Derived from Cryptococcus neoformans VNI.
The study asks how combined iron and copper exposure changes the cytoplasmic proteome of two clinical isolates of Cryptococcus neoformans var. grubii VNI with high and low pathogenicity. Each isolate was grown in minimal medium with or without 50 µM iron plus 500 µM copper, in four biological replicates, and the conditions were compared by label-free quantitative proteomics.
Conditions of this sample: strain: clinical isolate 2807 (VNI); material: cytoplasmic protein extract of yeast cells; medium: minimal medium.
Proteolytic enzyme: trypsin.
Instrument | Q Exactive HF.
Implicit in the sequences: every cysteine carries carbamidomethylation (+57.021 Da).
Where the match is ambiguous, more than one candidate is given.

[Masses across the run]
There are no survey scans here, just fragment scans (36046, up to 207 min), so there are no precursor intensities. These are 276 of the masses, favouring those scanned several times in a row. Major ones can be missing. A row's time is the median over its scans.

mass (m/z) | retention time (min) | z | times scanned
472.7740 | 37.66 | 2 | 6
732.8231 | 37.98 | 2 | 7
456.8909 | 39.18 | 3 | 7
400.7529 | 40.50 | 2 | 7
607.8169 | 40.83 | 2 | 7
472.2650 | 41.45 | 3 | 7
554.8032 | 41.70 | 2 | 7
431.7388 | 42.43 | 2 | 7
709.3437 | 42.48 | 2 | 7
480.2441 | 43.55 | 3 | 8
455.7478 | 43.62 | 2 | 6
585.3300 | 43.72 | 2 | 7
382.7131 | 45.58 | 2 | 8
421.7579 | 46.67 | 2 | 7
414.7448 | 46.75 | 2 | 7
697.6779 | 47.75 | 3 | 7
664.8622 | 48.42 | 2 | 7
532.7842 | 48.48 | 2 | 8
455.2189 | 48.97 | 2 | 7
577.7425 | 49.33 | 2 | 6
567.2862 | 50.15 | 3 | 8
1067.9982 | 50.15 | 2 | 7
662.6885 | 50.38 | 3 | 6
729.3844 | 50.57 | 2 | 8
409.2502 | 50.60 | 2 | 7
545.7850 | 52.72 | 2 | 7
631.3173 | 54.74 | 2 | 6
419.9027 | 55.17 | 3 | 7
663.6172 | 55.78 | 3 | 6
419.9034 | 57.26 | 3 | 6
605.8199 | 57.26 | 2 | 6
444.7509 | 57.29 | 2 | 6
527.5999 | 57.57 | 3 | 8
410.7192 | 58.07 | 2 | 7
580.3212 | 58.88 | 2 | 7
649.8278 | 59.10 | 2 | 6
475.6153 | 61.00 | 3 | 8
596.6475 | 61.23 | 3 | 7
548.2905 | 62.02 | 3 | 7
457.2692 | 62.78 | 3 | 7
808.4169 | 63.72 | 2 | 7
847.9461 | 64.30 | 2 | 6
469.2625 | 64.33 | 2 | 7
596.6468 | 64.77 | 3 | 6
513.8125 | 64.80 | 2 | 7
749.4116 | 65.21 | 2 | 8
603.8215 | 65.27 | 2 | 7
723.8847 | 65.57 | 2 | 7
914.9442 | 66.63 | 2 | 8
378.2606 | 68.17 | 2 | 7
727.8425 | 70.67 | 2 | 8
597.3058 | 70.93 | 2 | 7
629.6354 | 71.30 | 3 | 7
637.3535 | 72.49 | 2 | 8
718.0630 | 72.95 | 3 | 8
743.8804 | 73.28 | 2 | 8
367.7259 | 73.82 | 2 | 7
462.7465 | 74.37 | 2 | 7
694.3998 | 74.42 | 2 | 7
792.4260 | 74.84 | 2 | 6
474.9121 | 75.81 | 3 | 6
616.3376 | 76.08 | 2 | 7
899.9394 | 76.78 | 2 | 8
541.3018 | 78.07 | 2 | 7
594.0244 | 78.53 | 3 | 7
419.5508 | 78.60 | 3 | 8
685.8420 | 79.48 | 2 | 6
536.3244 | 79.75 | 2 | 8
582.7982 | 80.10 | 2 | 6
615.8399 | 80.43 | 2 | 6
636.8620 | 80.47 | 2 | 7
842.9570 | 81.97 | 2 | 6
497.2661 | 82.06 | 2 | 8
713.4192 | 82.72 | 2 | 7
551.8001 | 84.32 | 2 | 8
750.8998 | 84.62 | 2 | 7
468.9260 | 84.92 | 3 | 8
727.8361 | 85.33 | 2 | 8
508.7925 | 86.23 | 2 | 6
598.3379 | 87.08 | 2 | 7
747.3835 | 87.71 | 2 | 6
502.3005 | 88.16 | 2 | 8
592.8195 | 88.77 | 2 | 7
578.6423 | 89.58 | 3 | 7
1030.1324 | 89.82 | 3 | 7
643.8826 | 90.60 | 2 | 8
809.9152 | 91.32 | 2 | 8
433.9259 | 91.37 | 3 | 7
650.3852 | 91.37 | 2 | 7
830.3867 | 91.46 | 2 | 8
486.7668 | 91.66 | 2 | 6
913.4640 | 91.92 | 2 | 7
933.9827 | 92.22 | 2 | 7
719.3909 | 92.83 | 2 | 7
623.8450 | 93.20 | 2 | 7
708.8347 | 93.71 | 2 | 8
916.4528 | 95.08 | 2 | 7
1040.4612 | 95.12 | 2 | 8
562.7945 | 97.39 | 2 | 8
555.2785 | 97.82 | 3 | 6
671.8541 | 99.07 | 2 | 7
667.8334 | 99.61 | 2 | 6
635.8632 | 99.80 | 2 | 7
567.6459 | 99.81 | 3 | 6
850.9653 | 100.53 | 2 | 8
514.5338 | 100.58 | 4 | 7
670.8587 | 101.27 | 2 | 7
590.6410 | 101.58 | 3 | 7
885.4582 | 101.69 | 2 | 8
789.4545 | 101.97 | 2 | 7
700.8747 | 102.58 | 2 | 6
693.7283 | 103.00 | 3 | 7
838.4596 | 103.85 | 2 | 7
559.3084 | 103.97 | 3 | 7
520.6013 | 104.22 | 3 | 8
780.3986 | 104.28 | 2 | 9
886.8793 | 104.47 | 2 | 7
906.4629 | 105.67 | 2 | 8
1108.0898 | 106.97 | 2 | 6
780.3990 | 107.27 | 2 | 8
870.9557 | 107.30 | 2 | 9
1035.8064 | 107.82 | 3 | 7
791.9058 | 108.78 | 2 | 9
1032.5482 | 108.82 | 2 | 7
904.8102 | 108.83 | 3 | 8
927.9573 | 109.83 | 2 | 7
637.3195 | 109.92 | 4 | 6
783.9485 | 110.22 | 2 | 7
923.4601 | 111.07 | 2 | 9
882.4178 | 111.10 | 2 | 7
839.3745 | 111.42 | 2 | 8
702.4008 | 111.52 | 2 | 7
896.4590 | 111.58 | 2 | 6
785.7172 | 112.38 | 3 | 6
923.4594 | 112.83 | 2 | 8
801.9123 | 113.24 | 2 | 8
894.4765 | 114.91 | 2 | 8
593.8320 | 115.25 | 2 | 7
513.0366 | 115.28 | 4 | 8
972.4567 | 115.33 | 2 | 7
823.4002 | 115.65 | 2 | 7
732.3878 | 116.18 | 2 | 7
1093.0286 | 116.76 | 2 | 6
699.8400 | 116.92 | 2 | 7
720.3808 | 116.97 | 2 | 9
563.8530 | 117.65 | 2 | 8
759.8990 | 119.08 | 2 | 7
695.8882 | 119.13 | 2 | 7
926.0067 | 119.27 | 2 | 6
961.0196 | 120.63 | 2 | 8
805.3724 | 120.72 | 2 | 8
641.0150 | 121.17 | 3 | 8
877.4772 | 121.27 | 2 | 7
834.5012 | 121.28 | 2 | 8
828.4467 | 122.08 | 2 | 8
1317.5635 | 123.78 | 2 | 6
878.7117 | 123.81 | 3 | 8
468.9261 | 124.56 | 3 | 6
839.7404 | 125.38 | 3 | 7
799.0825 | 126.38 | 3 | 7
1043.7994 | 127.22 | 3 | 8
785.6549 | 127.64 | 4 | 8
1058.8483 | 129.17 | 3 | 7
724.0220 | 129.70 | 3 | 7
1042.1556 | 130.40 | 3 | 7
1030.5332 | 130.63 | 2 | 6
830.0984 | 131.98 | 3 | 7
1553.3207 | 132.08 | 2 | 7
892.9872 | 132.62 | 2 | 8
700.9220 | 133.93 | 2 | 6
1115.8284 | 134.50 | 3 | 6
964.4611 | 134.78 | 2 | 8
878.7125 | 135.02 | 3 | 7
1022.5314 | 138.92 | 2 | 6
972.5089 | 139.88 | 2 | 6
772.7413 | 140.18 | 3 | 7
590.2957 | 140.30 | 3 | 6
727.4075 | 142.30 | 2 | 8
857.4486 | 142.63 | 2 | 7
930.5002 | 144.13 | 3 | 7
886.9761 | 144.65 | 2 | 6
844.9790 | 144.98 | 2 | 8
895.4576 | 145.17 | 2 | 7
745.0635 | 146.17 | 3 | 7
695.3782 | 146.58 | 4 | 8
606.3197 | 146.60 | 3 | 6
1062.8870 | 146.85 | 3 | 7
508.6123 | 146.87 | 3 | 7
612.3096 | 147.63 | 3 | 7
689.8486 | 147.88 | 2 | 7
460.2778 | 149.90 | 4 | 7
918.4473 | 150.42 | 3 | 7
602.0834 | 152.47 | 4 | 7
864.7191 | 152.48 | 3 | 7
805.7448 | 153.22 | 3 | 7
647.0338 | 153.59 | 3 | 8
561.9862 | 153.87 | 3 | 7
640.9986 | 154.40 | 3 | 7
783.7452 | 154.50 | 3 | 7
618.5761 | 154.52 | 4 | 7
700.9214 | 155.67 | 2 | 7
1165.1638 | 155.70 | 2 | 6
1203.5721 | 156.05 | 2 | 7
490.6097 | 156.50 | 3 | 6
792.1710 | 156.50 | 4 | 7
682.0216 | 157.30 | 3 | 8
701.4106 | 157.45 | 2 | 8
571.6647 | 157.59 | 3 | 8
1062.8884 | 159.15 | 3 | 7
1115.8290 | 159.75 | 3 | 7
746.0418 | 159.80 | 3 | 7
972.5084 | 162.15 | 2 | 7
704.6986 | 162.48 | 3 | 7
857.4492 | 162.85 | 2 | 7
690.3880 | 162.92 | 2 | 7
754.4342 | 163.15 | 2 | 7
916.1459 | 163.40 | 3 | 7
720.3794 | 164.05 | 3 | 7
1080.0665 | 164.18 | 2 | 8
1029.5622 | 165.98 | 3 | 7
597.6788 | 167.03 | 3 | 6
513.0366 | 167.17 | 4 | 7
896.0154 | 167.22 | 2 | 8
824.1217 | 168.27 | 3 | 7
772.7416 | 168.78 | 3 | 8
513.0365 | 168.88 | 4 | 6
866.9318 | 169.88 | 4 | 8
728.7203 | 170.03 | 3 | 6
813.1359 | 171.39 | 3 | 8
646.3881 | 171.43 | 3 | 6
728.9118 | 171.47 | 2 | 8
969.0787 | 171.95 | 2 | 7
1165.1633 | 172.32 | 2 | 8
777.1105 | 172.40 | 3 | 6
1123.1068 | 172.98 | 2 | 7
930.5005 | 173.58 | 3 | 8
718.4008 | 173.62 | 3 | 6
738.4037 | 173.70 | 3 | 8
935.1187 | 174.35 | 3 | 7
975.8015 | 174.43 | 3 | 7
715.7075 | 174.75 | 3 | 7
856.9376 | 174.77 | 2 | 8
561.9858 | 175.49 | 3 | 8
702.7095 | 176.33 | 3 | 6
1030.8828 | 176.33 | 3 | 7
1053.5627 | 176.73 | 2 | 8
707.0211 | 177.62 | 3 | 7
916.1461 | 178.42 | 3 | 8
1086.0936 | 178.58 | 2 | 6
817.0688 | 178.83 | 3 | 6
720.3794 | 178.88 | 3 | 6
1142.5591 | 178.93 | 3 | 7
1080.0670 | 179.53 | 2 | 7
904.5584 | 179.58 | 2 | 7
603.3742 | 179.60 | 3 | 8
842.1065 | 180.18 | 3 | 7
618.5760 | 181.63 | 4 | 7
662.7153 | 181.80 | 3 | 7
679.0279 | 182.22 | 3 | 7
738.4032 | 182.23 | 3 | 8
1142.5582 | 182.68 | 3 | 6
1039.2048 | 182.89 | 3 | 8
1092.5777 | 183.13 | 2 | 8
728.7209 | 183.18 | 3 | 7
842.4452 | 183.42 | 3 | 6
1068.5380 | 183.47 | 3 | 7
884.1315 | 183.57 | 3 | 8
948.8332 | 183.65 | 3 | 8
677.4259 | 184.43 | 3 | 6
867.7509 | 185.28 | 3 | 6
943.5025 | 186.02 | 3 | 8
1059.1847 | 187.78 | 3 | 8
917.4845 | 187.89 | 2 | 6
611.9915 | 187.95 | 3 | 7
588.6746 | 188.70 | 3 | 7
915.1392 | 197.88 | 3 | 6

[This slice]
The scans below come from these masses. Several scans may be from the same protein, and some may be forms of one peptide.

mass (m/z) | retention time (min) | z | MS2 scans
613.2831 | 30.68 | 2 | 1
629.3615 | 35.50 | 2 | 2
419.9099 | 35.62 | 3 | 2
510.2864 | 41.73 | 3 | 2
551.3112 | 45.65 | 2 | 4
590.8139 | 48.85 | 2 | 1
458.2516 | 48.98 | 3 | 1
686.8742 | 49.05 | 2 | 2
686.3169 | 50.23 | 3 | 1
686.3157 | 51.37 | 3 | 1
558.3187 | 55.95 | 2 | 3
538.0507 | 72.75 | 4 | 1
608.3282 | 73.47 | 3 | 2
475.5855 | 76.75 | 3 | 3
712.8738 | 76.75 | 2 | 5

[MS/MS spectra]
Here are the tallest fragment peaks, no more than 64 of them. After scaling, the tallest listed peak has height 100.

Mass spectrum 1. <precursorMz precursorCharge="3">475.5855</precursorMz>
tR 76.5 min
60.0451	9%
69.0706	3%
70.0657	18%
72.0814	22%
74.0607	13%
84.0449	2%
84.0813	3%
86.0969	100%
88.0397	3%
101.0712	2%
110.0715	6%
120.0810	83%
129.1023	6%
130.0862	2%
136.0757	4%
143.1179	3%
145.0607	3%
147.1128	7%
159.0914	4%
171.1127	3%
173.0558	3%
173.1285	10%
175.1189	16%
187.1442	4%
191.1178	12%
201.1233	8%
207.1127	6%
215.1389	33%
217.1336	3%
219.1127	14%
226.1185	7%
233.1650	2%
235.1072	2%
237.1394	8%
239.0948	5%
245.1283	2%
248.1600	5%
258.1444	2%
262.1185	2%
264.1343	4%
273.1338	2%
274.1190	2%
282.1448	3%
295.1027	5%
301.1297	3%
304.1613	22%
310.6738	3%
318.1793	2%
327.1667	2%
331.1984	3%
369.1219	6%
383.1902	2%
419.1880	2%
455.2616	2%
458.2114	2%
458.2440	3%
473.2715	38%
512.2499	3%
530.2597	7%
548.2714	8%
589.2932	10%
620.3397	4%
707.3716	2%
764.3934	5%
Proposed sequence: FPTTTIGSFPQTK
Match confidence: almost certain
From: 5-methyltetrahydropteroyltriglutamate--homocysteine S-methyltransferase (CNAG_01890, J9VXF1)
What each peak is:
60.0451,imm(S)
70.0657,imm(P)
74.0607,y1++
84.0449,imm(Q-NH3)
84.0813,imm(K-NH3)
86.0969,imm(L/I)
101.0712,imm(Q)
120.0810,imm(F)
129.1023,y1-H2O
130.0862,y1-NH3
143.1179,int(IG-CO)
145.0607,int(GS)
147.1128,y1
171.1127,int(IG)
187.1442,int(TI-CO)
207.1127,int(SF-CO)
215.1389,int(TI)
217.1336,a2
226.1185,int(PQ)
235.1072,int(SF)
237.1394,y4++
245.1283,b2
248.1600,y2
258.1444,int(IGS)
310.6738,y5++
318.1793,a3
327.1667,int(PQT)
455.2616,y4-H2O
473.2715,y4
530.2597,b5-H2O
548.2714,b5
620.3397,y5
707.3716,y6
764.3934,y7

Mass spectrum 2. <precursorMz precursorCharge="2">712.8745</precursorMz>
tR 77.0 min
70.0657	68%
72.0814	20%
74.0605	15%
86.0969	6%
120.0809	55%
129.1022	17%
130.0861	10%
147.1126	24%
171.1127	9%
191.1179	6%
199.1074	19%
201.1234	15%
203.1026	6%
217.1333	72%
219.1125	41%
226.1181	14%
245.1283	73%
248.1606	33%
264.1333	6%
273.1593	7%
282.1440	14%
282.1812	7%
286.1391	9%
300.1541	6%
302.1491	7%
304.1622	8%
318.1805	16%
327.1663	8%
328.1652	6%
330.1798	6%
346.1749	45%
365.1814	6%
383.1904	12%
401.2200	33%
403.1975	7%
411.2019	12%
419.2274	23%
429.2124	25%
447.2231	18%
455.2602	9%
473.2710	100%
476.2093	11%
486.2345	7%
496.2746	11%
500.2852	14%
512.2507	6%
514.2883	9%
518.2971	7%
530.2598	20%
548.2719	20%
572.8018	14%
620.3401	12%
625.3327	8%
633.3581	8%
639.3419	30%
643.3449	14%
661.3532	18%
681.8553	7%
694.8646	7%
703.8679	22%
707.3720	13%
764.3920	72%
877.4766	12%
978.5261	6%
The same neutral mass as scan 1, in a different charge state and at about the same time. Shared peaks include scan 1's b2, b5, y1, y2, y4, y5, y6 and y7.
Proposed sequence: FPTTTIGSFPQTK
Match confidence: almost certain
From: 5-methyltetrahydropteroyltriglutamate--homocysteine S-methyltransferase (CNAG_01890, J9VXF1)
What each peak is:
70.0657,imm(P)
74.0605,imm(T)
86.0969,imm(L/I)
120.0809,imm(F)
129.1022,y1-H2O
130.0861,y1-NH3
147.1126,y1
171.1127,int(IG)
199.1074,int(PT)
203.1026,int(TT)
217.1333,a2
226.1181,int(PQ)
245.1283,b2
248.1606,y2
282.1440,int(PTT-H2O)
300.1541,int(PTT)
318.1805,a3
327.1663,int(PQT)
328.1652,b3-H2O
346.1749,b3
419.2274,a4
429.2124,b4-H2O
447.2231,b4
455.2602,y4-H2O
473.2710,y4
514.2883,int(PTTTI)
530.2598,b5-H2O
548.2719,b5
620.3401,y5
633.3581,a6
639.3419,y12++
643.3449,b6-H2O
661.3532,b6
703.8679,p-H2O++
707.3720,y6
764.3920,y7
877.4766,y8
978.5261,y9

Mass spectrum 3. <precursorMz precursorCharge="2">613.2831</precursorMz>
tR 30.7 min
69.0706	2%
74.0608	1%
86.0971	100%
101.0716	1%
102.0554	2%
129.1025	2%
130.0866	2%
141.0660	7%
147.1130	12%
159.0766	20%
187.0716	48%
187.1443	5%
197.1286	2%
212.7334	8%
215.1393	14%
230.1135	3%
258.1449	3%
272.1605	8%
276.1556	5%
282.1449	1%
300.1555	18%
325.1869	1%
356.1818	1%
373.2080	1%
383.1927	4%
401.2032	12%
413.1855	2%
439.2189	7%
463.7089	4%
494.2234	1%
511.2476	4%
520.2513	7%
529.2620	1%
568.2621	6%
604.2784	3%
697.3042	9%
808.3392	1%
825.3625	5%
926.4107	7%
Proposed sequence: GEITQEEYEK
Match confidence: almost certain
From: 5-methyltetrahydropteroyltriglutamate--homocysteine S-methyltransferase (CNAG_01890, J9VXF1)
What each peak is:
74.0608,imm(T)
86.0971,imm(L/I)
101.0716,imm(Q)
102.0554,imm(E)
129.1025,y1-H2O
130.0866,y1-NH3
147.1130,y1
159.0766,a2
187.0716,b2
187.1443,int(IT-CO)
197.1286,int(IT-H2O)
215.1393,int(IT)
230.1135,int(TQ)
258.1449,y2-H2O
272.1605,a3
276.1556,y2
282.1449,b3-H2O
300.1555,b3
373.2080,a4
383.1927,b4-H2O
401.2032,b4
413.1855,y6++
439.2189,y3
463.7089,y7++
511.2476,b5-H2O
520.2513,y8++
529.2620,b5
568.2621,y4
604.2784,p-H2O++
697.3042,y5
808.3392,y6-NH3
825.3625,y6
926.4107,y7

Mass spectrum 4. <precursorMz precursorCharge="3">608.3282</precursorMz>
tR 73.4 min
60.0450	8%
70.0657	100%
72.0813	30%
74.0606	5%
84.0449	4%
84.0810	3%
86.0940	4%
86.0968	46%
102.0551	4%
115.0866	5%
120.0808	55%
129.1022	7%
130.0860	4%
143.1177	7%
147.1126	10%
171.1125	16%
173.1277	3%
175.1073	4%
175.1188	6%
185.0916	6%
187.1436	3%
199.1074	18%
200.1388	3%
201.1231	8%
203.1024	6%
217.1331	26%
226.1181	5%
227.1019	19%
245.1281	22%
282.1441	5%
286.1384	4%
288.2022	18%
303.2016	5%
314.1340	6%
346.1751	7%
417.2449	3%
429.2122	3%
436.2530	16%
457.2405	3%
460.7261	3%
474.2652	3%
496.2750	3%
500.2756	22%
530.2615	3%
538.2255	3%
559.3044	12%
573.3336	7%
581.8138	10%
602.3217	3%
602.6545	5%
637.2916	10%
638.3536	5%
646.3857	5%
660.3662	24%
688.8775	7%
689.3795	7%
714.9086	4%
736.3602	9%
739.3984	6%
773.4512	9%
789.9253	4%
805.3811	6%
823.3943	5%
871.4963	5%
Relative to scan 1, the neutral mass is about 398.23 Da heavier. Shared peaks include that scan's b2. Shifted by that mass, divided by the ion's charge: that scan's y2 to 646.3857 (y5 here), y4 to 871.4963 (y7 here), y4++ to 436.2530 (y7++ here).
Proposed sequence: FPTTTIGSFPQTKEIR
Match confidence: almost certain
From: 5-methyltetrahydropteroyltriglutamate--homocysteine S-methyltransferase (CNAG_01890, J9VXF1)
What each peak is:
60.0450,imm(S)
70.0657,imm(P)
74.0606,imm(T)
84.0449,imm(E-H2O)
84.0810,imm(K-NH3)
86.0968,imm(L/I)
102.0551,imm(E)
120.0808,imm(F)
143.1177,int(IG-CO)
171.1125,int(IG)
175.1073,int(TT-CO)
175.1188,y1
185.0916,int(TT-H2O)
199.1074,int(PT)
203.1024,int(TT)
217.1331,a2
226.1181,int(PQ)
245.1281,b2
288.2022,y2
346.1751,b3
417.2449,y3
429.2122,b4-H2O
436.2530,y7++
530.2615,b5-H2O
559.3044,y15+++
581.8138,y10++
602.3217,p-H2O+++
602.6545,p-NH3+++
638.3536,y11++
646.3857,y5
688.8775,y12++
689.3795,y12++ isotope
739.3984,y13++
789.9253,y14++
871.4963,y7

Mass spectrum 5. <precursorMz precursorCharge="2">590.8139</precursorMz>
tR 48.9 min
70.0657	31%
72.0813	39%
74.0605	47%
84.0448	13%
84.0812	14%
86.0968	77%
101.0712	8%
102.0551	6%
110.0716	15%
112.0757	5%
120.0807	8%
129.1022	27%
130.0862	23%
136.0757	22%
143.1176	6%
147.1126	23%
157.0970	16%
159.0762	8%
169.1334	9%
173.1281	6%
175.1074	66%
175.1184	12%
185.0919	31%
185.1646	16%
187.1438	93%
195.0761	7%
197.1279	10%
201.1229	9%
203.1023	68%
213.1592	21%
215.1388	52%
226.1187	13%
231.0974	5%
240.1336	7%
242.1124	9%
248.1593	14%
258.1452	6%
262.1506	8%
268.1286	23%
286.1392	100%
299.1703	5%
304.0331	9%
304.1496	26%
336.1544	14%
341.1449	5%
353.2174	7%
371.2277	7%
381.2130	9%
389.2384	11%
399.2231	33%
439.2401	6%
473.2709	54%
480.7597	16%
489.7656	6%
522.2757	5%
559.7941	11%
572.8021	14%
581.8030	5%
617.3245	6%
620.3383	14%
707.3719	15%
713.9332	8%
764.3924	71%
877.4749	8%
Compared with scan 2, the neutral mass is about 244.12 Da lighter. Recurring here: that scan's y1, y2, y4, y5, y6, y7 and y8. Moved by the same mass: that scan's b4 to 203.1023 (b2 here), b5 to 304.1496 (b3 here).
Proposed sequence: TTTIGSFPQTK
Match confidence: almost certain
From: 5-methyltetrahydropteroyltriglutamate--homocysteine S-methyltransferase (CNAG_01890, J9VXF1)
What each peak is:
70.0657,imm(P)
74.0605,a1
84.0448,imm(Q-NH3)
84.0812,imm(K-NH3)
86.0968,imm(L/I)
101.0712,imm(Q)
120.0807,imm(F)
129.1022,y1-H2O
130.0862,y1-NH3
147.1126,y1
175.1074,a2
185.0919,b2-H2O
187.1438,int(TI-CO)
197.1279,int(TI-H2O)
203.1023,b2
215.1388,int(TI)
226.1187,int(PQ)
240.1336,int(IGS-H2O)
248.1593,y2
258.1452,int(IGS)
286.1392,b3-H2O
304.1496,b3
399.2231,b4-H2O
439.2401,y8++
473.2709,y4
480.7597,y9-H2O++
489.7656,y9++
581.8030,p-H2O++
620.3383,y5
707.3719,y6
764.3924,y7
877.4749,y8

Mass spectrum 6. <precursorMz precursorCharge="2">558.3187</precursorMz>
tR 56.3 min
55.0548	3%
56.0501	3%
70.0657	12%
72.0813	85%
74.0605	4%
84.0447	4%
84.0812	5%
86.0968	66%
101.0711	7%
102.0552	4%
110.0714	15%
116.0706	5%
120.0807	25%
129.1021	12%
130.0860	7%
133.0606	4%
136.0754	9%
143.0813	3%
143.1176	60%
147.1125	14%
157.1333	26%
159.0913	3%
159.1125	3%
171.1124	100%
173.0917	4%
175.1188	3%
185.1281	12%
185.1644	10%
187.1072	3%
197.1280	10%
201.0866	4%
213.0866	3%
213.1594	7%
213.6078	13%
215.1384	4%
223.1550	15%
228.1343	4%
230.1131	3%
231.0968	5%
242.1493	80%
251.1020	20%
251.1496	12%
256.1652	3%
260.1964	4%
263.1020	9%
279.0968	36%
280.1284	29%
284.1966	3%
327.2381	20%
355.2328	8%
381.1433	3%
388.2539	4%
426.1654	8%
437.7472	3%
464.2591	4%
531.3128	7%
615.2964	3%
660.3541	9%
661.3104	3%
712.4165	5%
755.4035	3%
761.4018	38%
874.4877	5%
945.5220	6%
Proposed sequence: VAAITEE[Methyl]QLK
Match confidence: highly likely
From: 5-methyltetrahydropteroyltriglutamate--homocysteine S-methyltransferase (CNAG_01890, J9VXF1)
What each peak is:
72.0813,imm(V)
74.0605,imm(T)
84.0447,imm(E-H2O)
84.0812,imm(K-NH3)
86.0968,imm(L/I)
101.0711,imm(Q)
102.0552,imm(E)
129.1021,y1-H2O
130.0860,y1-NH3
143.0813,int(AA)
143.1176,a2
147.1125,y1
157.1333,int(AI-CO)
171.1124,b2
185.1281,int(AI)
197.1280,int(IT-H2O)
213.0866,int(TE-H2O)
215.1384,int(IT)
231.0968,int(TE)
242.1493,b3
256.1652,int(AAI)
260.1964,y2
327.2381,a4
355.2328,b4
388.2539,y3
437.7472,y7++
464.2591,y8-H2O++
531.3128,y4
660.3541,y5
761.4018,y6
874.4877,y7
945.5220,y8

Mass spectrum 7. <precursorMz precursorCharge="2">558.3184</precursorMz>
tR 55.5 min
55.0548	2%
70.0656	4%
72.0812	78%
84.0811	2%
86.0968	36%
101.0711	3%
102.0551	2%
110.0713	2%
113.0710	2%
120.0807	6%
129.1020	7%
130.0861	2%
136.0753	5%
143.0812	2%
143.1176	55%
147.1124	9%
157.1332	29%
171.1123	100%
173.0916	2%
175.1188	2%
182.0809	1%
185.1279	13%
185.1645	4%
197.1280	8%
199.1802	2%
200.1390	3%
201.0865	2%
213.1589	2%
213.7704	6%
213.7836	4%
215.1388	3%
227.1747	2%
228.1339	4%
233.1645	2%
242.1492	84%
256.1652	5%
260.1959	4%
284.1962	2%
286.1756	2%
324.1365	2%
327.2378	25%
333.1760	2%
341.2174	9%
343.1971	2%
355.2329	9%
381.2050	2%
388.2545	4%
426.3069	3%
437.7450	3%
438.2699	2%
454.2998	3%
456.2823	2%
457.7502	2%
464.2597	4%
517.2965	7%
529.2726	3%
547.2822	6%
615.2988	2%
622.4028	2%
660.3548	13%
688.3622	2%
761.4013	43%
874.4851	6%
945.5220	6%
Same precursor as scan 6. A modification may sit on another residue here, which would move the fragments between the two sites. Shared peaks include that scan's y1, y2, y3, y5, y6, y7, y7++ and y8.
Proposed sequence: VAAITE[Methyl]EQLK
Match confidence: highly likely
From: 5-methyltetrahydropteroyltriglutamate--homocysteine S-methyltransferase (CNAG_01890, J9VXF1)
What each peak is:
72.0812,imm(V)
84.0811,imm(K-NH3)
86.0968,imm(L/I)
101.0711,imm(Q)
102.0551,imm(E)
129.1020,y1-H2O
130.0861,y1-NH3
143.0812,int(AA)
143.1176,a2
147.1124,y1
157.1332,int(AI-CO)
171.1123,b2
185.1279,int(AI)
197.1280,int(IT-H2O)
215.1388,int(IT)
242.1492,b3
256.1652,int(AAI)
260.1959,y2
286.1756,int(AIT)
327.2378,a4
355.2329,b4
381.2050,y6++
388.2545,y3
437.7450,y7++
438.2699,b5-H2O
456.2823,b5
464.2597,y8-H2O++
517.2965,y4
660.3548,y5
761.4013,y6
874.4851,y7
945.5220,y8

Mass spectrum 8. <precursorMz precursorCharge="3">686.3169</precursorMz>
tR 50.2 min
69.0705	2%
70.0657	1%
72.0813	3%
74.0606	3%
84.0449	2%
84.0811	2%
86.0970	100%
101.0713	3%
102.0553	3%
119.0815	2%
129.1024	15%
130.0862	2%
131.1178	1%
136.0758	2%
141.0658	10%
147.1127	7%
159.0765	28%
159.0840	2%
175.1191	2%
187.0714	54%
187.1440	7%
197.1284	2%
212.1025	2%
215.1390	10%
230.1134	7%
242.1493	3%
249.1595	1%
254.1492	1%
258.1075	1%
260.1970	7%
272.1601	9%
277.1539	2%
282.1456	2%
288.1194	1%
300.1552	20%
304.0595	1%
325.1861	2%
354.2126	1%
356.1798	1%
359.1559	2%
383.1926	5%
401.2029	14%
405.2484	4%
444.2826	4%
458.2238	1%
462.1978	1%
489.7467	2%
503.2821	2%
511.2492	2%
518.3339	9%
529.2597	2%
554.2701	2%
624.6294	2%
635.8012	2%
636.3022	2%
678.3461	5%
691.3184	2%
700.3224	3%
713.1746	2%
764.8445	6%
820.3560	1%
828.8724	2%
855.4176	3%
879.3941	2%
Against scan 3, the neutral mass is about 831.38 Da heavier. Recurring here: that scan's b2, b3, b4, b5 and y1. Moved by the same mass, divided by the ion's charge: scan 3's y6++ to 828.8724 (y13++ here), y7++ to 879.3941 (y14++ here).
Proposed sequence: GEITQEEYEKAM[Oxidation]ENEIK
Match confidence: almost certain
From: 5-methyltetrahydropteroyltriglutamate--homocysteine S-methyltransferase (CNAG_01890, J9VXF1)
What each peak is:
74.0606,y1++
84.0449,imm(E-H2O)
84.0811,imm(K-NH3)
86.0970,imm(L/I)
101.0713,imm(Q)
102.0553,imm(E)
129.1024,y1-H2O
130.0862,y1-NH3
136.0758,imm(Y)
147.1127,y1
159.0765,a2
187.0714,b2
187.1440,int(IT-CO)
197.1284,int(IT-H2O)
212.1025,int(TQ-H2O)
215.1390,int(IT)
230.1134,int(TQ)
258.1075,int(QE)
260.1970,y2
272.1601,a3
282.1456,b3-H2O
300.1552,b3
359.1559,int(TQE)
383.1926,b4-H2O
401.2029,b4
489.7467,y8++
503.2821,y4
511.2492,b5-H2O
529.2597,b5
554.2701,y9++
635.8012,y10++
636.3022,y10++ isotope
691.3184,y11-H2O++
700.3224,y11++
764.8445,y12++
820.3560,y13-NH3++
828.8724,y13++
879.3941,y14++

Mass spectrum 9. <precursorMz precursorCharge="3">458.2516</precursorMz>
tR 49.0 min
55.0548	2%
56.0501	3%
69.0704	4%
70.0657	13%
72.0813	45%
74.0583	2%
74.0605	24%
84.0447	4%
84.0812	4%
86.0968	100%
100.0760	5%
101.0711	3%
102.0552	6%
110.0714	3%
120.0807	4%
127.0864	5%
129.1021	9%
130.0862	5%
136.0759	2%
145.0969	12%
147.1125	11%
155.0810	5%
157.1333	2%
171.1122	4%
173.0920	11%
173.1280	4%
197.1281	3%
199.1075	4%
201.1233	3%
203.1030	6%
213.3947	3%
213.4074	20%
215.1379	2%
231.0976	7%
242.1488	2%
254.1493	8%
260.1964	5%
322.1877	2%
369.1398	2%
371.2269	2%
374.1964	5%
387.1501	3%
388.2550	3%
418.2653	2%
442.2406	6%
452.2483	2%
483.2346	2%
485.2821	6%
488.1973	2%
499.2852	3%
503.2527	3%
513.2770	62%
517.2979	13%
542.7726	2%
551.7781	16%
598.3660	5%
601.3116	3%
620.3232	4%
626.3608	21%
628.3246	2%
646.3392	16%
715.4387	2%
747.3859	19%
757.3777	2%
Compared with scan 6, the neutral mass is about 257.11 Da heavier. The peaks in common include that scan's y1, y2 and y3.
Proposed sequence: DRVAAITEEQLK
Match confidence: almost certain
From: 5-methyltetrahydropteroyltriglutamate--homocysteine S-methyltransferase (CNAG_01890, J9VXF1)
What each peak is:
72.0813,imm(V)
74.0605,y1++
84.0447,imm(E-H2O)
84.0812,imm(K-NH3)
86.0968,imm(L/I)
101.0711,imm(Q)
102.0552,imm(E)
129.1021,y1-H2O
130.0862,y1-NH3
147.1125,y1
171.1122,int(VA)
197.1281,int(IT-H2O)
203.1030,int(TE-CO)
215.1379,int(IT)
231.0976,int(TE)
242.1488,int(QL)
260.1964,y2
369.1398,int(EEQ-H2O)
371.2269,y3-NH3
374.1964,y6++
387.1501,int(EEQ)
388.2550,y3
442.2406,b4
452.2483,p-H2O+++
485.2821,a5
488.1973,int(TEEQ)
499.2852,y4-H2O
513.2770,b5
517.2979,y4
598.3660,a6
626.3608,b6
628.3246,y5-H2O
646.3392,y5
747.3859,y6

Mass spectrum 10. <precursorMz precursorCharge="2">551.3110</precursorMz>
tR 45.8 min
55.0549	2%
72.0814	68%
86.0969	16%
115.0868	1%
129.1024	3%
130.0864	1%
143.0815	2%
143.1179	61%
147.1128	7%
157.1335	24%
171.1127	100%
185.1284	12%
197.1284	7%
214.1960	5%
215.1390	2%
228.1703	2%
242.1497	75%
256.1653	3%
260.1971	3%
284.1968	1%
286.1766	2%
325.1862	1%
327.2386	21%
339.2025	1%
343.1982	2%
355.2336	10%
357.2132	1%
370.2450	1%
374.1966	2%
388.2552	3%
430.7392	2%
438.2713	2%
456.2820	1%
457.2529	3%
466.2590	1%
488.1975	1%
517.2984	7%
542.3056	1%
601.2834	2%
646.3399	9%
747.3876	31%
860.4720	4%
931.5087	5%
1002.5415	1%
Compared with scan 7, this peptide measures about 14.01 Da lighter. Shared peaks include scan 7's b2, b3, b4, b5, y1, y2, y3 and y4. Moved by the same mass, divided by the ion's charge: scan 7's y5 to 646.3399, y6 to 747.3876, y6++ to 374.1966, y7 to 860.4720, y7++ to 430.7392.
Proposed sequence: VAAITEEQLK
Match confidence: almost certain
From: 5-methyltetrahydropteroyltriglutamate--homocysteine S-methyltransferase (CNAG_01890, J9VXF1)
What each peak is:
72.0814,imm(V)
86.0969,imm(L/I)
115.0868,int(AA-CO)
129.1024,y1-H2O
130.0864,y1-NH3
143.0815,int(AA)
143.1179,a2
147.1128,y1
157.1335,int(AI-CO)
171.1127,b2
185.1284,int(AI)
197.1284,int(IT-H2O)
215.1390,int(IT)
242.1497,b3
256.1653,int(AAI)
260.1971,y2
286.1766,int(AIT)
327.2386,a4
355.2336,b4
357.2132,int(AAIT)
370.2450,y3-H2O
374.1966,y6++
388.2552,y3
430.7392,y7++
438.2713,b5-H2O
456.2820,b5
457.2529,y8-H2O++
466.2590,y8++
488.1975,int(TEEQ)
517.2984,y4
542.3056,p-H2O++
646.3399,y5
747.3876,y6
860.4720,y7
931.5087,y8
1002.5415,y9

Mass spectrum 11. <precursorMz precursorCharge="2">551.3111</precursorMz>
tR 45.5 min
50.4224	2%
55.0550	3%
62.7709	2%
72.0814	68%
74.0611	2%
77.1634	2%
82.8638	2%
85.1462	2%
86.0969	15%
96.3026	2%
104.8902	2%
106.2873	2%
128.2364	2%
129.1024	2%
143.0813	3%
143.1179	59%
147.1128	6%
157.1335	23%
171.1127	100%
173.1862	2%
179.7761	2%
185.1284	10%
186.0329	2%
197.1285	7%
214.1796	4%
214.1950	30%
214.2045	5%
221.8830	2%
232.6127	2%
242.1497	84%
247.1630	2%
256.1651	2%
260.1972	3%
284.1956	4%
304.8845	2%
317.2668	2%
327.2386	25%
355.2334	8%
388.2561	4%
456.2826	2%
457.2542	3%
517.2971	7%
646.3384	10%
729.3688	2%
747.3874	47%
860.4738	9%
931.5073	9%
The same precursor as scan 10 and at about the same time. Recurring here: that scan's y1, y2, y3, y4, y5, y6, y7 and y8.
Proposed sequence: VAAITEEQLK
Match confidence: almost certain
From: 5-methyltetrahydropteroyltriglutamate--homocysteine S-methyltransferase (CNAG_01890, J9VXF1)
What each peak is:
72.0814,imm(V)
74.0611,imm(T)
86.0969,imm(L/I)
129.1024,y1-H2O
143.0813,int(AA)
143.1179,a2
147.1128,y1
157.1335,int(AI-CO)
171.1127,b2
185.1284,int(AI)
242.1497,b3
256.1651,int(AAI)
260.1972,y2
327.2386,a4
355.2334,b4
388.2561,y3
456.2826,b5
457.2542,y8-H2O++
517.2971,y4
646.3384,y5
747.3874,y6
860.4738,y7
931.5073,y8

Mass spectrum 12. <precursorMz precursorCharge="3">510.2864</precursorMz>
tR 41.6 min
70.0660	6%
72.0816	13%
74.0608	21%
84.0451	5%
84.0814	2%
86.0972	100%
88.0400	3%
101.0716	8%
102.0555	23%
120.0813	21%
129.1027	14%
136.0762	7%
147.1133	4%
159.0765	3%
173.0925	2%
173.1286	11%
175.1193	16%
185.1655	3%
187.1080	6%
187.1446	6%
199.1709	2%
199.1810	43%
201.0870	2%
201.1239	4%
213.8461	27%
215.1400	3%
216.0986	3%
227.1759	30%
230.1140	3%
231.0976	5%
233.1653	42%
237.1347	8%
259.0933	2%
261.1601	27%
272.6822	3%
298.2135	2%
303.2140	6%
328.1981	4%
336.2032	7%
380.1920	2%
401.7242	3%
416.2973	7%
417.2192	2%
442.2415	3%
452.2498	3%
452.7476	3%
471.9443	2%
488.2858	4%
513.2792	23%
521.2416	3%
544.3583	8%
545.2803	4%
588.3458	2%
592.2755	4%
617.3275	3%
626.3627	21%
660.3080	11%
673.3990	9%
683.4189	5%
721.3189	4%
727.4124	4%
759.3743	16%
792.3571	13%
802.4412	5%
Against scan 9, this peptide measures about 156.10 Da heavier. Recurring here: scan 9's b4, b5 and b6. Moved by the same mass: scan 9's y1 to 303.2140 (y2 here), y2 to 416.2973 (y3 here), y3 to 544.3583 (y4 here), y4 to 673.3990 (y5 here), y5 to 802.4412 (y6 here).
Proposed sequence: DRVAAITEEQLKR
Match confidence: almost certain
From: 5-methyltetrahydropteroyltriglutamate--homocysteine S-methyltransferase (CNAG_01890, J9VXF1)
What each peak is:
72.0816,imm(V)
74.0608,imm(T)
84.0451,imm(E-H2O)
84.0814,imm(K-NH3)
86.0972,imm(L/I)
88.0400,a1
101.0716,imm(Q)
102.0555,imm(E)
175.1193,y1
272.6822,y4++
303.2140,y2
328.1981,y5-H2O++
401.7242,y6++
416.2973,y3
442.2415,b4
452.2498,y7++
452.7476,y7++ isotope
471.9443,y12+++
513.2792,b5
544.3583,y4
626.3627,b6
673.3990,y5
727.4124,b7
802.4412,y6
Likely co-fragmented peptide: ILAEAMQDK [z=2] - y1 147.1133, b2 227.1759, b3 298.2135, y4 521.2416, y5 592.2755, y6 721.3189, y7 792.3571

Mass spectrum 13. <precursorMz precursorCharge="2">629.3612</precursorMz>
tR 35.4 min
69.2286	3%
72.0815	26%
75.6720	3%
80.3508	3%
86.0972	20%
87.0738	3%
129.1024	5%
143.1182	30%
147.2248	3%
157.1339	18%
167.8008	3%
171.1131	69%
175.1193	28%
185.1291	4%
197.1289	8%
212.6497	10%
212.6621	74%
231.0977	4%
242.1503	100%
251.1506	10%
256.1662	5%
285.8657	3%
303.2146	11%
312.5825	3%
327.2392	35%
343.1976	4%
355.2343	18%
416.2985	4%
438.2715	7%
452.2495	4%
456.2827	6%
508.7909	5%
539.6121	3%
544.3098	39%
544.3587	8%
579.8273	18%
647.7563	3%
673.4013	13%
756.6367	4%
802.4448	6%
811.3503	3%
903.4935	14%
Relative to scan 11, the neutral mass is about 156.10 Da heavier. Shared peaks include scan 11's b2, b3, b4 and b5. Moved by the same mass: that scan's y1 to 303.2146 (y2 here), y2 to 416.2985 (y3 here), y3 to 544.3587 (y4 here), y4 to 673.4013 (y5 here), y5 to 802.4448 (y6 here).
Proposed sequence: VAAITEEQLKR
Match confidence: almost certain
From: 5-methyltetrahydropteroyltriglutamate--homocysteine S-methyltransferase (CNAG_01890, J9VXF1)
What each peak is:
72.0815,imm(V)
86.0972,imm(L/I)
143.1182,a2
157.1339,int(AI-CO)
171.1131,b2
175.1193,y1
185.1291,int(AI)
231.0977,int(TE)
242.1503,b3
256.1662,int(AAI)
303.2146,y2
327.2392,a4
355.2343,b4
416.2985,y3
438.2715,b5-H2O
452.2495,y7++
456.2827,b5
508.7909,y8++
544.3098,y9++
544.3587,y4
579.8273,y10++
673.4013,y5
802.4448,y6
903.4935,y7

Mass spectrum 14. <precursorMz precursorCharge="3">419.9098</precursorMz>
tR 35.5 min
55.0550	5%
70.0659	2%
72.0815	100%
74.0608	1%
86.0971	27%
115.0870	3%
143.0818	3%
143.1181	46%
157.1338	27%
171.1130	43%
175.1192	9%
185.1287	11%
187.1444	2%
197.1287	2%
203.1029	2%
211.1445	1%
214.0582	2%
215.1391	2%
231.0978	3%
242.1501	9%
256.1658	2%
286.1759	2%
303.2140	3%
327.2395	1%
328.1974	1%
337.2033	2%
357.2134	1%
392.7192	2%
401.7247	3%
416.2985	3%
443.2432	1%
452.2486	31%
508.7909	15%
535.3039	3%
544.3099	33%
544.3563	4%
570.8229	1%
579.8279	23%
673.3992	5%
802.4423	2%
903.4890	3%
Same neutral mass as scan 13, in a different charge state and at about the same time. Recurring here: scan 13's y4, y5, y6, y7, y7++, y8++, y9++ and y10++.
Proposed sequence: VAAITEEQLKR
Match confidence: almost certain
From: 5-methyltetrahydropteroyltriglutamate--homocysteine S-methyltransferase (CNAG_01890, J9VXF1)
What each peak is:
72.0815,imm(V)
74.0608,imm(T)
86.0971,imm(L/I)
115.0870,int(AA-CO)
143.0818,int(AA)
143.1181,a2
157.1338,int(AI-CO)
171.1130,b2
175.1192,y1
185.1287,int(AI)
187.1444,int(IT-CO)
197.1287,int(IT-H2O)
203.1029,int(TE-CO)
215.1391,int(IT)
231.0978,int(TE)
242.1501,b3
256.1658,int(AAI)
286.1759,int(AIT)
303.2140,y2
328.1974,y5-H2O++
337.2033,y5++
357.2134,int(AAIT)
392.7192,y6-H2O++
401.7247,y6++
416.2985,y3
443.2432,y7-H2O++
452.2486,y7++
508.7909,y8++
535.3039,y9-H2O++
544.3099,y9++
544.3563,y4
570.8229,y10-H2O++
579.8279,y10++
673.3992,y5
802.4423,y6
903.4890,y7

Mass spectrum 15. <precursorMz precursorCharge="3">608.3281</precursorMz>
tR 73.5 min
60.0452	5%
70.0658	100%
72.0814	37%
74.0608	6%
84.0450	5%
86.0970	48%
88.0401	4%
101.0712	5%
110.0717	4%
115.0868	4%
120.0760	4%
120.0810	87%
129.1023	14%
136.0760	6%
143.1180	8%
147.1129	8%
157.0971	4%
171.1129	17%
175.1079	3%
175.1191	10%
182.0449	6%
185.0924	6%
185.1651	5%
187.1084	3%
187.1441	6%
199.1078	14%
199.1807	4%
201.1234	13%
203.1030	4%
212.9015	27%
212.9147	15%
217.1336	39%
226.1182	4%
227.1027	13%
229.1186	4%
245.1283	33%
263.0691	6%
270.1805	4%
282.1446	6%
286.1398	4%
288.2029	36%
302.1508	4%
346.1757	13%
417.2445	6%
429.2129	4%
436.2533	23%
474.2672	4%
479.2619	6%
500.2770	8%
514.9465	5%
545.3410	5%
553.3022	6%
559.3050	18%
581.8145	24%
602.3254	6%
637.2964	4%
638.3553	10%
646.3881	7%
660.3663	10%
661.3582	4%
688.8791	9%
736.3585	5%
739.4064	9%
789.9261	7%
Same precursor as scan 4 and at about the same time. Shared peaks include that scan's y5, y7++, y10++, y11++, y12++, y13++, y14++ and y15+++.
Proposed sequence: FPTTTIGSFPQTKEIR
Match confidence: almost certain
From: 5-methyltetrahydropteroyltriglutamate--homocysteine S-methyltransferase (CNAG_01890, J9VXF1)
What each peak is:
60.0452,imm(S)
70.0658,imm(P)
74.0608,imm(T)
84.0450,imm(E-H2O)
86.0970,imm(L/I)
101.0712,imm(Q)
120.0810,imm(F)
143.1180,int(IG-CO)
171.1129,int(IG)
175.1079,int(TT-CO)
175.1191,y1
185.0924,int(TT-H2O)
199.1078,int(PT)
203.1030,int(TT)
217.1336,a2
226.1182,int(PQ)
245.1283,b2
288.2029,y2
346.1757,b3
417.2445,y3
429.2129,b4-H2O
436.2533,y7++
545.3410,y4
553.3022,y9++
559.3050,y15+++
581.8145,y10++
602.3254,p-H2O+++
638.3553,y11++
646.3881,y5
661.3582,b6
688.8791,y12++
739.4064,y13++
789.9261,y14++

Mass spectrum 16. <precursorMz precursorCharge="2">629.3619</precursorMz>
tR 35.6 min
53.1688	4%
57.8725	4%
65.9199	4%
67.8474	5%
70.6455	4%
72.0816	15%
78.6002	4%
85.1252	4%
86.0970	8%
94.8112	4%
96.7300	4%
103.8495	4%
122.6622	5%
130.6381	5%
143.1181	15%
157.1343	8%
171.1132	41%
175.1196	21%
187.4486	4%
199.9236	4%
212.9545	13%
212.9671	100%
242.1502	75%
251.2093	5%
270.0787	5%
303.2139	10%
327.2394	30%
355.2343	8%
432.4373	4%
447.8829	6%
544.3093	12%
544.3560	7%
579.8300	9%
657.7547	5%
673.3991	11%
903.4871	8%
Same precursor as scan 13 and at about the same time. Recurring here: scan 13's b4, y1, y2, y4, y5, y7, y9++ and y10++.
Proposed sequence: VAAITEEQLKR
Match confidence: almost certain
From: 5-methyltetrahydropteroyltriglutamate--homocysteine S-methyltransferase (CNAG_01890, J9VXF1)
What each peak is:
72.0816,imm(V)
86.0970,imm(L/I)
143.1181,a2
171.1132,b2
175.1196,y1
242.1502,b3
303.2139,y2
327.2394,a4
355.2343,b4
544.3093,y9++
544.3560,y4
579.8300,y10++
673.3991,y5
903.4871,y7

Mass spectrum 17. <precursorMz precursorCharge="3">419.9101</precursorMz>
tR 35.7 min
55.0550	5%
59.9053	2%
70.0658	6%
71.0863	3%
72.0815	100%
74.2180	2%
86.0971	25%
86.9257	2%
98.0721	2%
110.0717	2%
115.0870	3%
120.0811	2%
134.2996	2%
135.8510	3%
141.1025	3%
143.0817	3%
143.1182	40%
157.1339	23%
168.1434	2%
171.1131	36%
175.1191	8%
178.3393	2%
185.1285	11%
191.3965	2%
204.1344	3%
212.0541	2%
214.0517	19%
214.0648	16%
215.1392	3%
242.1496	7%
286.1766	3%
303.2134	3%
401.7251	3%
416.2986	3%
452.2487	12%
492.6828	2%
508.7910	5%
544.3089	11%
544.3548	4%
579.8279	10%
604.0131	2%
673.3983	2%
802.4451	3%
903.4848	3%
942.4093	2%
Same neutral mass as scan 13, at another charge and at about the same time. Recurring here: that scan's y4, y5, y6, y7, y7++, y8++, y9++ and y10++.
Proposed sequence: VAAITEEQLKR
Match confidence: almost certain
From: 5-methyltetrahydropteroyltriglutamate--homocysteine S-methyltransferase (CNAG_01890, J9VXF1)
What each peak is:
72.0815,imm(V)
86.0971,imm(L/I)
115.0870,int(AA-CO)
143.0817,int(AA)
143.1182,a2
157.1339,int(AI-CO)
171.1131,b2
175.1191,y1
185.1285,int(AI)
215.1392,int(IT)
242.1496,b3
286.1766,int(AIT)
303.2134,y2
401.7251,y6++
416.2986,y3
452.2487,y7++
508.7910,y8++
544.3089,y9++
544.3548,y4
579.8279,y10++
673.3983,y5
802.4451,y6
903.4848,y7

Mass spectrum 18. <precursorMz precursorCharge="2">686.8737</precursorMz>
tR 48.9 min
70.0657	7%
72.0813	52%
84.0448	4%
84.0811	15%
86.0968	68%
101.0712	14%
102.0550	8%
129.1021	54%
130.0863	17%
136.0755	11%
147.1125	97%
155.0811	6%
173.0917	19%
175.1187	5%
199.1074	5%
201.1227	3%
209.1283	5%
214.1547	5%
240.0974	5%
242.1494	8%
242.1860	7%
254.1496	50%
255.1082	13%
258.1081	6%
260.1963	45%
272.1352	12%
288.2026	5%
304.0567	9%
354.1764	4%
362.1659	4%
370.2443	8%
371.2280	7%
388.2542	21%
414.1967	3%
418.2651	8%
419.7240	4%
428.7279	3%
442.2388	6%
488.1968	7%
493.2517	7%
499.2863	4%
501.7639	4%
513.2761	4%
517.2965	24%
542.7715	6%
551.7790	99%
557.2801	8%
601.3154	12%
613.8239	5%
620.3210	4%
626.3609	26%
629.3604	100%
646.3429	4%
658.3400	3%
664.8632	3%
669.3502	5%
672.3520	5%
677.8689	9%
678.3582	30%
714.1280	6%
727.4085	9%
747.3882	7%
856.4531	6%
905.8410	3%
The same neutral mass as scan 9, in a different charge state and at about the same time. Shared peaks include that scan's b5, b6, y1, y2, y3, y4, y5 and y6.
Proposed sequence: DRVAAITEEQLK
Match confidence: almost certain
From: 5-methyltetrahydropteroyltriglutamate--homocysteine S-methyltransferase (CNAG_01890, J9VXF1)
What each peak is:
72.0813,imm(V)
84.0448,imm(E-H2O)
84.0811,imm(K-NH3)
86.0968,imm(L/I)
101.0712,imm(Q)
102.0550,imm(E)
129.1021,y1-H2O
130.0863,y1-NH3
147.1125,y1
214.1547,int(QL-CO)
240.0974,int(EQ-H2O)
242.1494,int(QL)
242.1860,y2-H2O
255.1082,b2-NH3
258.1081,int(EQ)
260.1963,y2
272.1352,b2
354.1764,b3-NH3
370.2443,y3-H2O
371.2280,y3-NH3
388.2542,y3
419.7240,b8-H2O++
428.7279,b8++
442.2388,b4
488.1968,int(TEEQ)
493.2517,b9++
499.2863,y4-H2O
513.2761,b5
517.2965,y4
557.2801,b10++
613.8239,b11++
626.3609,b6
629.3604,y11++
646.3429,y5
677.8689,p-H2O++
678.3582,p-NH3++
727.4085,b7
747.3882,y6
856.4531,b8

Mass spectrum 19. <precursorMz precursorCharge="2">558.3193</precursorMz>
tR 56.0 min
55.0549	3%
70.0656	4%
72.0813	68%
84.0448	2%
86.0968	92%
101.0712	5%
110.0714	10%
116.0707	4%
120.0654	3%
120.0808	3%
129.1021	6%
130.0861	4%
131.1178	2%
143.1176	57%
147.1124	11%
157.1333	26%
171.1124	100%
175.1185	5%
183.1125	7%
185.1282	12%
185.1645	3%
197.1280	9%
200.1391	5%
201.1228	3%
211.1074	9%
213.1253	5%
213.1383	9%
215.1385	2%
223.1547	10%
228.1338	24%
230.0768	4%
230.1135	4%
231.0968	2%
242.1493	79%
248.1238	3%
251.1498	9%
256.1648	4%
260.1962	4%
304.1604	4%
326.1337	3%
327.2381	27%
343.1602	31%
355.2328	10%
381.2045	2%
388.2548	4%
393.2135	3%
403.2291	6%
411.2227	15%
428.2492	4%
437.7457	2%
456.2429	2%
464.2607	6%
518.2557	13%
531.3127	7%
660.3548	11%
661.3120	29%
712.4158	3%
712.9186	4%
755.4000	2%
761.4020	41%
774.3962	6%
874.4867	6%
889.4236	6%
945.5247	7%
Same precursor as scan 6 and at about the same time. Shared peaks include scan 6's y2, y3, y4, y5, y6, y7, y7++ and y8.
Proposed sequence: VAAITEE[Methyl]QLK
Match confidence: highly likely
From: 5-methyltetrahydropteroyltriglutamate--homocysteine S-methyltransferase (CNAG_01890, J9VXF1)
What each peak is:
72.0813,imm(V)
84.0448,imm(E-H2O)
86.0968,imm(L/I)
101.0712,imm(Q)
129.1021,y1-H2O
130.0861,y1-NH3
143.1176,a2
147.1124,y1
157.1333,int(AI-CO)
171.1124,b2
185.1282,int(AI)
197.1280,int(IT-H2O)
215.1385,int(IT)
231.0968,int(TE)
242.1493,b3
256.1648,int(AAI)
260.1962,y2
327.2381,a4
355.2328,b4
381.2045,y6++
388.2548,y3
437.7457,y7++
464.2607,y8-H2O++
531.3127,y4
660.3548,y5
761.4020,y6
874.4867,y7
945.5247,y8

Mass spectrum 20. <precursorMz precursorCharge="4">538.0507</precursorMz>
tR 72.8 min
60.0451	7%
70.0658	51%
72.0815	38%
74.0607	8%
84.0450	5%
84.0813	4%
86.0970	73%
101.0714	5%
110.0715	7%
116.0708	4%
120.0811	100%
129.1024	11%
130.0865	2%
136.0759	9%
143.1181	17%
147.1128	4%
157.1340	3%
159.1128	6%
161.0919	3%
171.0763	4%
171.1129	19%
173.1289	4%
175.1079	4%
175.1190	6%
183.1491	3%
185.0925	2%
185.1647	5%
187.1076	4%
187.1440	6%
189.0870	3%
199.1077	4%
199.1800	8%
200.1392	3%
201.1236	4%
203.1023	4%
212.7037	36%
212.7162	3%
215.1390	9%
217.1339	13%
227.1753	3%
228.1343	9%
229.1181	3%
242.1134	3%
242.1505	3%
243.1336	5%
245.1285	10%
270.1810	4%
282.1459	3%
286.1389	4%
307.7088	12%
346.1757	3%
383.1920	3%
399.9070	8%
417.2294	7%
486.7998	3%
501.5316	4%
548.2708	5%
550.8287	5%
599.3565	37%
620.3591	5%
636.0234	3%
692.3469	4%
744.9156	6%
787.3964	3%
Compared with scan 4, this peptide measures about 326.21 Da heavier. Shared peaks include that scan's b2, b3 and y1. Moved by the same mass, divided by the ion's charge: that scan's y7++ to 599.3565 (y10++ here), y10++ to 744.9156 (y13++ here).
Proposed sequence: FPTTTIGSFPQTKEIRVAR
Match confidence: almost certain
From: 5-methyltetrahydropteroyltriglutamate--homocysteine S-methyltransferase (CNAG_01890, J9VXF1)
What each peak is:
60.0451,imm(S)
70.0658,imm(P)
72.0815,imm(V)
74.0607,imm(T)
84.0450,imm(E-H2O)
84.0813,imm(K-NH3)
86.0970,imm(L/I)
101.0714,imm(Q)
120.0811,imm(F)
143.1181,int(IG-CO)
171.1129,int(IG)
175.1079,int(TT-CO)
175.1190,y1
185.0925,int(TT-H2O)
187.1440,int(TI-CO)
199.1077,int(PT)
203.1023,int(TT)
215.1390,int(TI)
217.1339,a2
243.1336,int(EI)
245.1285,b2
307.7088,y5++
346.1757,b3
399.9070,y10+++
486.7998,y8++
548.2708,b5
550.8287,y9++
599.3565,y10++
744.9156,y13++
787.3964,b8-H2O

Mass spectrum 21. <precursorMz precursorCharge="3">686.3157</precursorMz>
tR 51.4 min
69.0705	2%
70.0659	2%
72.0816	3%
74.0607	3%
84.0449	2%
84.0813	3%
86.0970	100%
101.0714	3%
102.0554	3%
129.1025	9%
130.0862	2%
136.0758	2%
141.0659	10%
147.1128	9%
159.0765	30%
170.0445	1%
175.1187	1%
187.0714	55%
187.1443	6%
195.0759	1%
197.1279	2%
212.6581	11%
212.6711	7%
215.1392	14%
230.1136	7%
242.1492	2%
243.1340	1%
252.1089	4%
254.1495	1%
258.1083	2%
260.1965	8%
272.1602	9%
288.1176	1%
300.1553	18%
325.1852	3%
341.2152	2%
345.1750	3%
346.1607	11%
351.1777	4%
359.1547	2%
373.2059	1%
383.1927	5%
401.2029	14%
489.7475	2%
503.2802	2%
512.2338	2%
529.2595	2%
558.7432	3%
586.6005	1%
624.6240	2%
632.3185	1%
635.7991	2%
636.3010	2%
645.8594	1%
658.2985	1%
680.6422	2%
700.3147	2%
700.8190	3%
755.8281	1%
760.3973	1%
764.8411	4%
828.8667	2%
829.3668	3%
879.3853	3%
Same precursor as scan 8. Shared peaks include scan 8's y2, y4, y8++, y10++, y11++, y12++, y13++ and y14++.
Proposed sequence: GEITQEEYEKAM[Oxidation]ENEIK
Match confidence: almost certain
From: 5-methyltetrahydropteroyltriglutamate--homocysteine S-methyltransferase (CNAG_01890, J9VXF1)
What each peak is:
74.0607,y1++
84.0449,imm(E-H2O)
84.0813,imm(K-NH3)
86.0970,imm(L/I)
101.0714,imm(Q)
102.0554,imm(E)
129.1025,y1-H2O
130.0862,y1-NH3
136.0758,imm(Y)
147.1128,y1
159.0765,a2
187.0714,b2
187.1443,int(IT-CO)
197.1279,int(IT-H2O)
215.1392,int(IT)
230.1136,int(TQ)
243.1340,int(EI)
258.1083,int(QE)
260.1965,y2
272.1602,a3
300.1553,b3
359.1547,int(TQE)
373.2059,a4
383.1927,b4-H2O
401.2029,b4
489.7475,y8++
503.2802,y4
512.2338,b5-NH3
529.2595,b5
586.6005,y14+++
632.3185,y5
635.7991,y10++
636.3010,y10++ isotope
658.2985,b6
680.6422,p-NH3+++
700.3147,y11++
700.8190,y11++ isotope
755.8281,y12-H2O++
764.8411,y12++
828.8667,y13++
829.3668,y13++ isotope
879.3853,y14++

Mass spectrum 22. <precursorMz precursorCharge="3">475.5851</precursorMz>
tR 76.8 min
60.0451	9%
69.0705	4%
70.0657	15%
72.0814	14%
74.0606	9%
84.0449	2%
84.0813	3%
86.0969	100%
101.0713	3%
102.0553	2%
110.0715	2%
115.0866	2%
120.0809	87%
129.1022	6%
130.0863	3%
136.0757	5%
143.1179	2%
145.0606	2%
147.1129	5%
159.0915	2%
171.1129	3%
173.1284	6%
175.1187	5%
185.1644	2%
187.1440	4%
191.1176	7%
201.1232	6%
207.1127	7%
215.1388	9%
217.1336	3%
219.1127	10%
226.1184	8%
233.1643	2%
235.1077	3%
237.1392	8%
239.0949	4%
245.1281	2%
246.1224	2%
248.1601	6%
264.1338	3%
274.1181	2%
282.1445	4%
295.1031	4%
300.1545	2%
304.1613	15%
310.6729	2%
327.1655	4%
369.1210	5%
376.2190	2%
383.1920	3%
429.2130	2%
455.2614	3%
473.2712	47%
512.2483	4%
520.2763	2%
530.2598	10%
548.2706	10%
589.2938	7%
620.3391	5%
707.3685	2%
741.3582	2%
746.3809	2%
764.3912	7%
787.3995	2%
Same neutral mass as scan 2, at another charge and at about the same time. Recurring here: that scan's b2, b5, y1, y2, y4, y5, y6 and y7.
Proposed sequence: FPTTTIGSFPQTK
Match confidence: almost certain
From: 5-methyltetrahydropteroyltriglutamate--homocysteine S-methyltransferase (CNAG_01890, J9VXF1)
What each peak is:
60.0451,imm(S)
70.0657,imm(P)
74.0606,y1++
84.0449,imm(Q-NH3)
84.0813,imm(K-NH3)
86.0969,imm(L/I)
101.0713,imm(Q)
120.0809,imm(F)
129.1022,y1-H2O
130.0863,y1-NH3
143.1179,int(IG-CO)
145.0606,int(GS)
147.1129,y1
171.1129,int(IG)
187.1440,int(TI-CO)
207.1127,int(SF-CO)
215.1388,int(TI)
217.1336,a2
226.1184,int(PQ)
235.1077,int(SF)
237.1392,y4++
245.1281,b2
248.1601,y2
282.1445,int(PTT-H2O)
300.1545,int(PTT)
310.6729,y5++
327.1655,int(PQT)
376.2190,y3
429.2130,b4-H2O
455.2614,y4-H2O
473.2712,y4
520.2763,a5
530.2598,b5-H2O
548.2706,b5
620.3391,y5
707.3685,y6
746.3809,y7-H2O
764.3912,y7
787.3995,b8-H2O

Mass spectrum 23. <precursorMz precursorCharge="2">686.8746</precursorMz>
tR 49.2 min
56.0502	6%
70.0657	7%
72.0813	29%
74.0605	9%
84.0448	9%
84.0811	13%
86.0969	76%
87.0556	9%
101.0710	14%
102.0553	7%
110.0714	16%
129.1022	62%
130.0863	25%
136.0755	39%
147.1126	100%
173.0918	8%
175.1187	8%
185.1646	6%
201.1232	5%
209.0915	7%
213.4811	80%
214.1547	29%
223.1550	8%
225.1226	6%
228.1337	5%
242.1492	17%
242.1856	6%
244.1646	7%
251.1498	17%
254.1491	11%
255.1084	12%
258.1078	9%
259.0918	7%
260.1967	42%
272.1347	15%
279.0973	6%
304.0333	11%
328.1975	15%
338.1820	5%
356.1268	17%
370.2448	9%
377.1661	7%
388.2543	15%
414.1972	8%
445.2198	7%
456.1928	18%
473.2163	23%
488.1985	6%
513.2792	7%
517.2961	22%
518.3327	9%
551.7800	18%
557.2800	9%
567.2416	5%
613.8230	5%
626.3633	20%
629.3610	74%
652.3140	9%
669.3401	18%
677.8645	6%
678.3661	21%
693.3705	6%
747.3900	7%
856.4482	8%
The same neutral mass as scan 9, in a different charge state and at about the same time. Shared peaks include scan 9's b5, b6, y1, y2, y3, y4 and y6.
Proposed sequence: DRVAAITEEQLK
Match confidence: almost certain
From: 5-methyltetrahydropteroyltriglutamate--homocysteine S-methyltransferase (CNAG_01890, J9VXF1)
What each peak is:
72.0813,imm(V)
74.0605,imm(T)
84.0448,imm(E-H2O)
84.0811,imm(K-NH3)
86.0969,imm(L/I)
101.0710,imm(Q)
102.0553,imm(E)
129.1022,y1-H2O
130.0863,y1-NH3
147.1126,y1
214.1547,int(QL-CO)
242.1492,int(QL)
242.1856,y2-H2O
255.1084,b2-NH3
258.1078,int(EQ)
259.0918,int(EE)
260.1967,y2
272.1347,b2
370.2448,y3-H2O
388.2543,y3
488.1985,int(TEEQ)
513.2792,b5
517.2961,y4
557.2800,b10++
613.8230,b11++
626.3633,b6
629.3610,y11++
677.8645,p-H2O++
678.3661,p-NH3++
747.3900,y6
856.4482,b8

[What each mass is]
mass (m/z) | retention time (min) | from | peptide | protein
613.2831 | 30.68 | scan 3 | GEITQEEYEK | 5-methyltetrahydropteroyltriglutamate--homocysteine S-methyltransferase (J9VXF1)
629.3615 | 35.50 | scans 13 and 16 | VAAITEEQLKR | 5-methyltetrahydropteroyltriglutamate--homocysteine S-methyltransferase (J9VXF1)
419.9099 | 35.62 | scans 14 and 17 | VAAITEEQLKR | 5-methyltetrahydropteroyltriglutamate--homocysteine S-methyltransferase (J9VXF1)
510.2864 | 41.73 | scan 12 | DRVAAITEEQLKR | 5-methyltetrahydropteroyltriglutamate--homocysteine S-methyltransferase (J9VXF1)
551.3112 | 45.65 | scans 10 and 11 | VAAITEEQLK | 5-methyltetrahydropteroyltriglutamate--homocysteine S-methyltransferase (J9VXF1)
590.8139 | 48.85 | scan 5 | TTTIGSFPQTK | 5-methyltetrahydropteroyltriglutamate--homocysteine S-methyltransferase (J9VXF1)
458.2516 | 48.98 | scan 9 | DRVAAITEEQLK | 5-methyltetrahydropteroyltriglutamate--homocysteine S-methyltransferase (J9VXF1)
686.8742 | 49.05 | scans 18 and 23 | DRVAAITEEQLK | 5-methyltetrahydropteroyltriglutamate--homocysteine S-methyltransferase (J9VXF1)
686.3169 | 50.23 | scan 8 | GEITQEEYEKAM[Oxidation]ENEIK | 5-methyltetrahydropteroyltriglutamate--homocysteine S-methyltransferase (J9VXF1)
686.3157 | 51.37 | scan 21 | GEITQEEYEKAM[Oxidation]ENEIK | 5-methyltetrahydropteroyltriglutamate--homocysteine S-methyltransferase (J9VXF1)
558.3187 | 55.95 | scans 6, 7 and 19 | VAAITE[Methyl]EQLK | 5-methyltetrahydropteroyltriglutamate--homocysteine S-methyltransferase (J9VXF1)
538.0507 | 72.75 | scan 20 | FPTTTIGSFPQTKEIRVAR | 5-methyltetrahydropteroyltriglutamate--homocysteine S-methyltransferase (J9VXF1)
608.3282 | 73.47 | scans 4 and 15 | FPTTTIGSFPQTKEIR | 5-methyltetrahydropteroyltriglutamate--homocysteine S-methyltransferase (J9VXF1)
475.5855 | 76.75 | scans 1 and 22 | FPTTTIGSFPQTK | 5-methyltetrahydropteroyltriglutamate--homocysteine S-methyltransferase (J9VXF1)
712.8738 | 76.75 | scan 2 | FPTTTIGSFPQTK | 5-methyltetrahydropteroyltriglutamate--homocysteine S-methyltransferase (J9VXF1)

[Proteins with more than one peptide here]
- Scans 1, 2, 3, 4, 5, 6, 7, 8, 9, 10, 11, 12, 13, 14, 15, 16, 17, 18, 19, 20, 21, 22 and 23: 10 peptides of 5-methyltetrahydropteroyltriglutamate--homocysteine S-methyltransferase (CNAG_01890, J9VXF1). These scans cover residues 402-414, 434-452 and 458-474 of its 763 residues.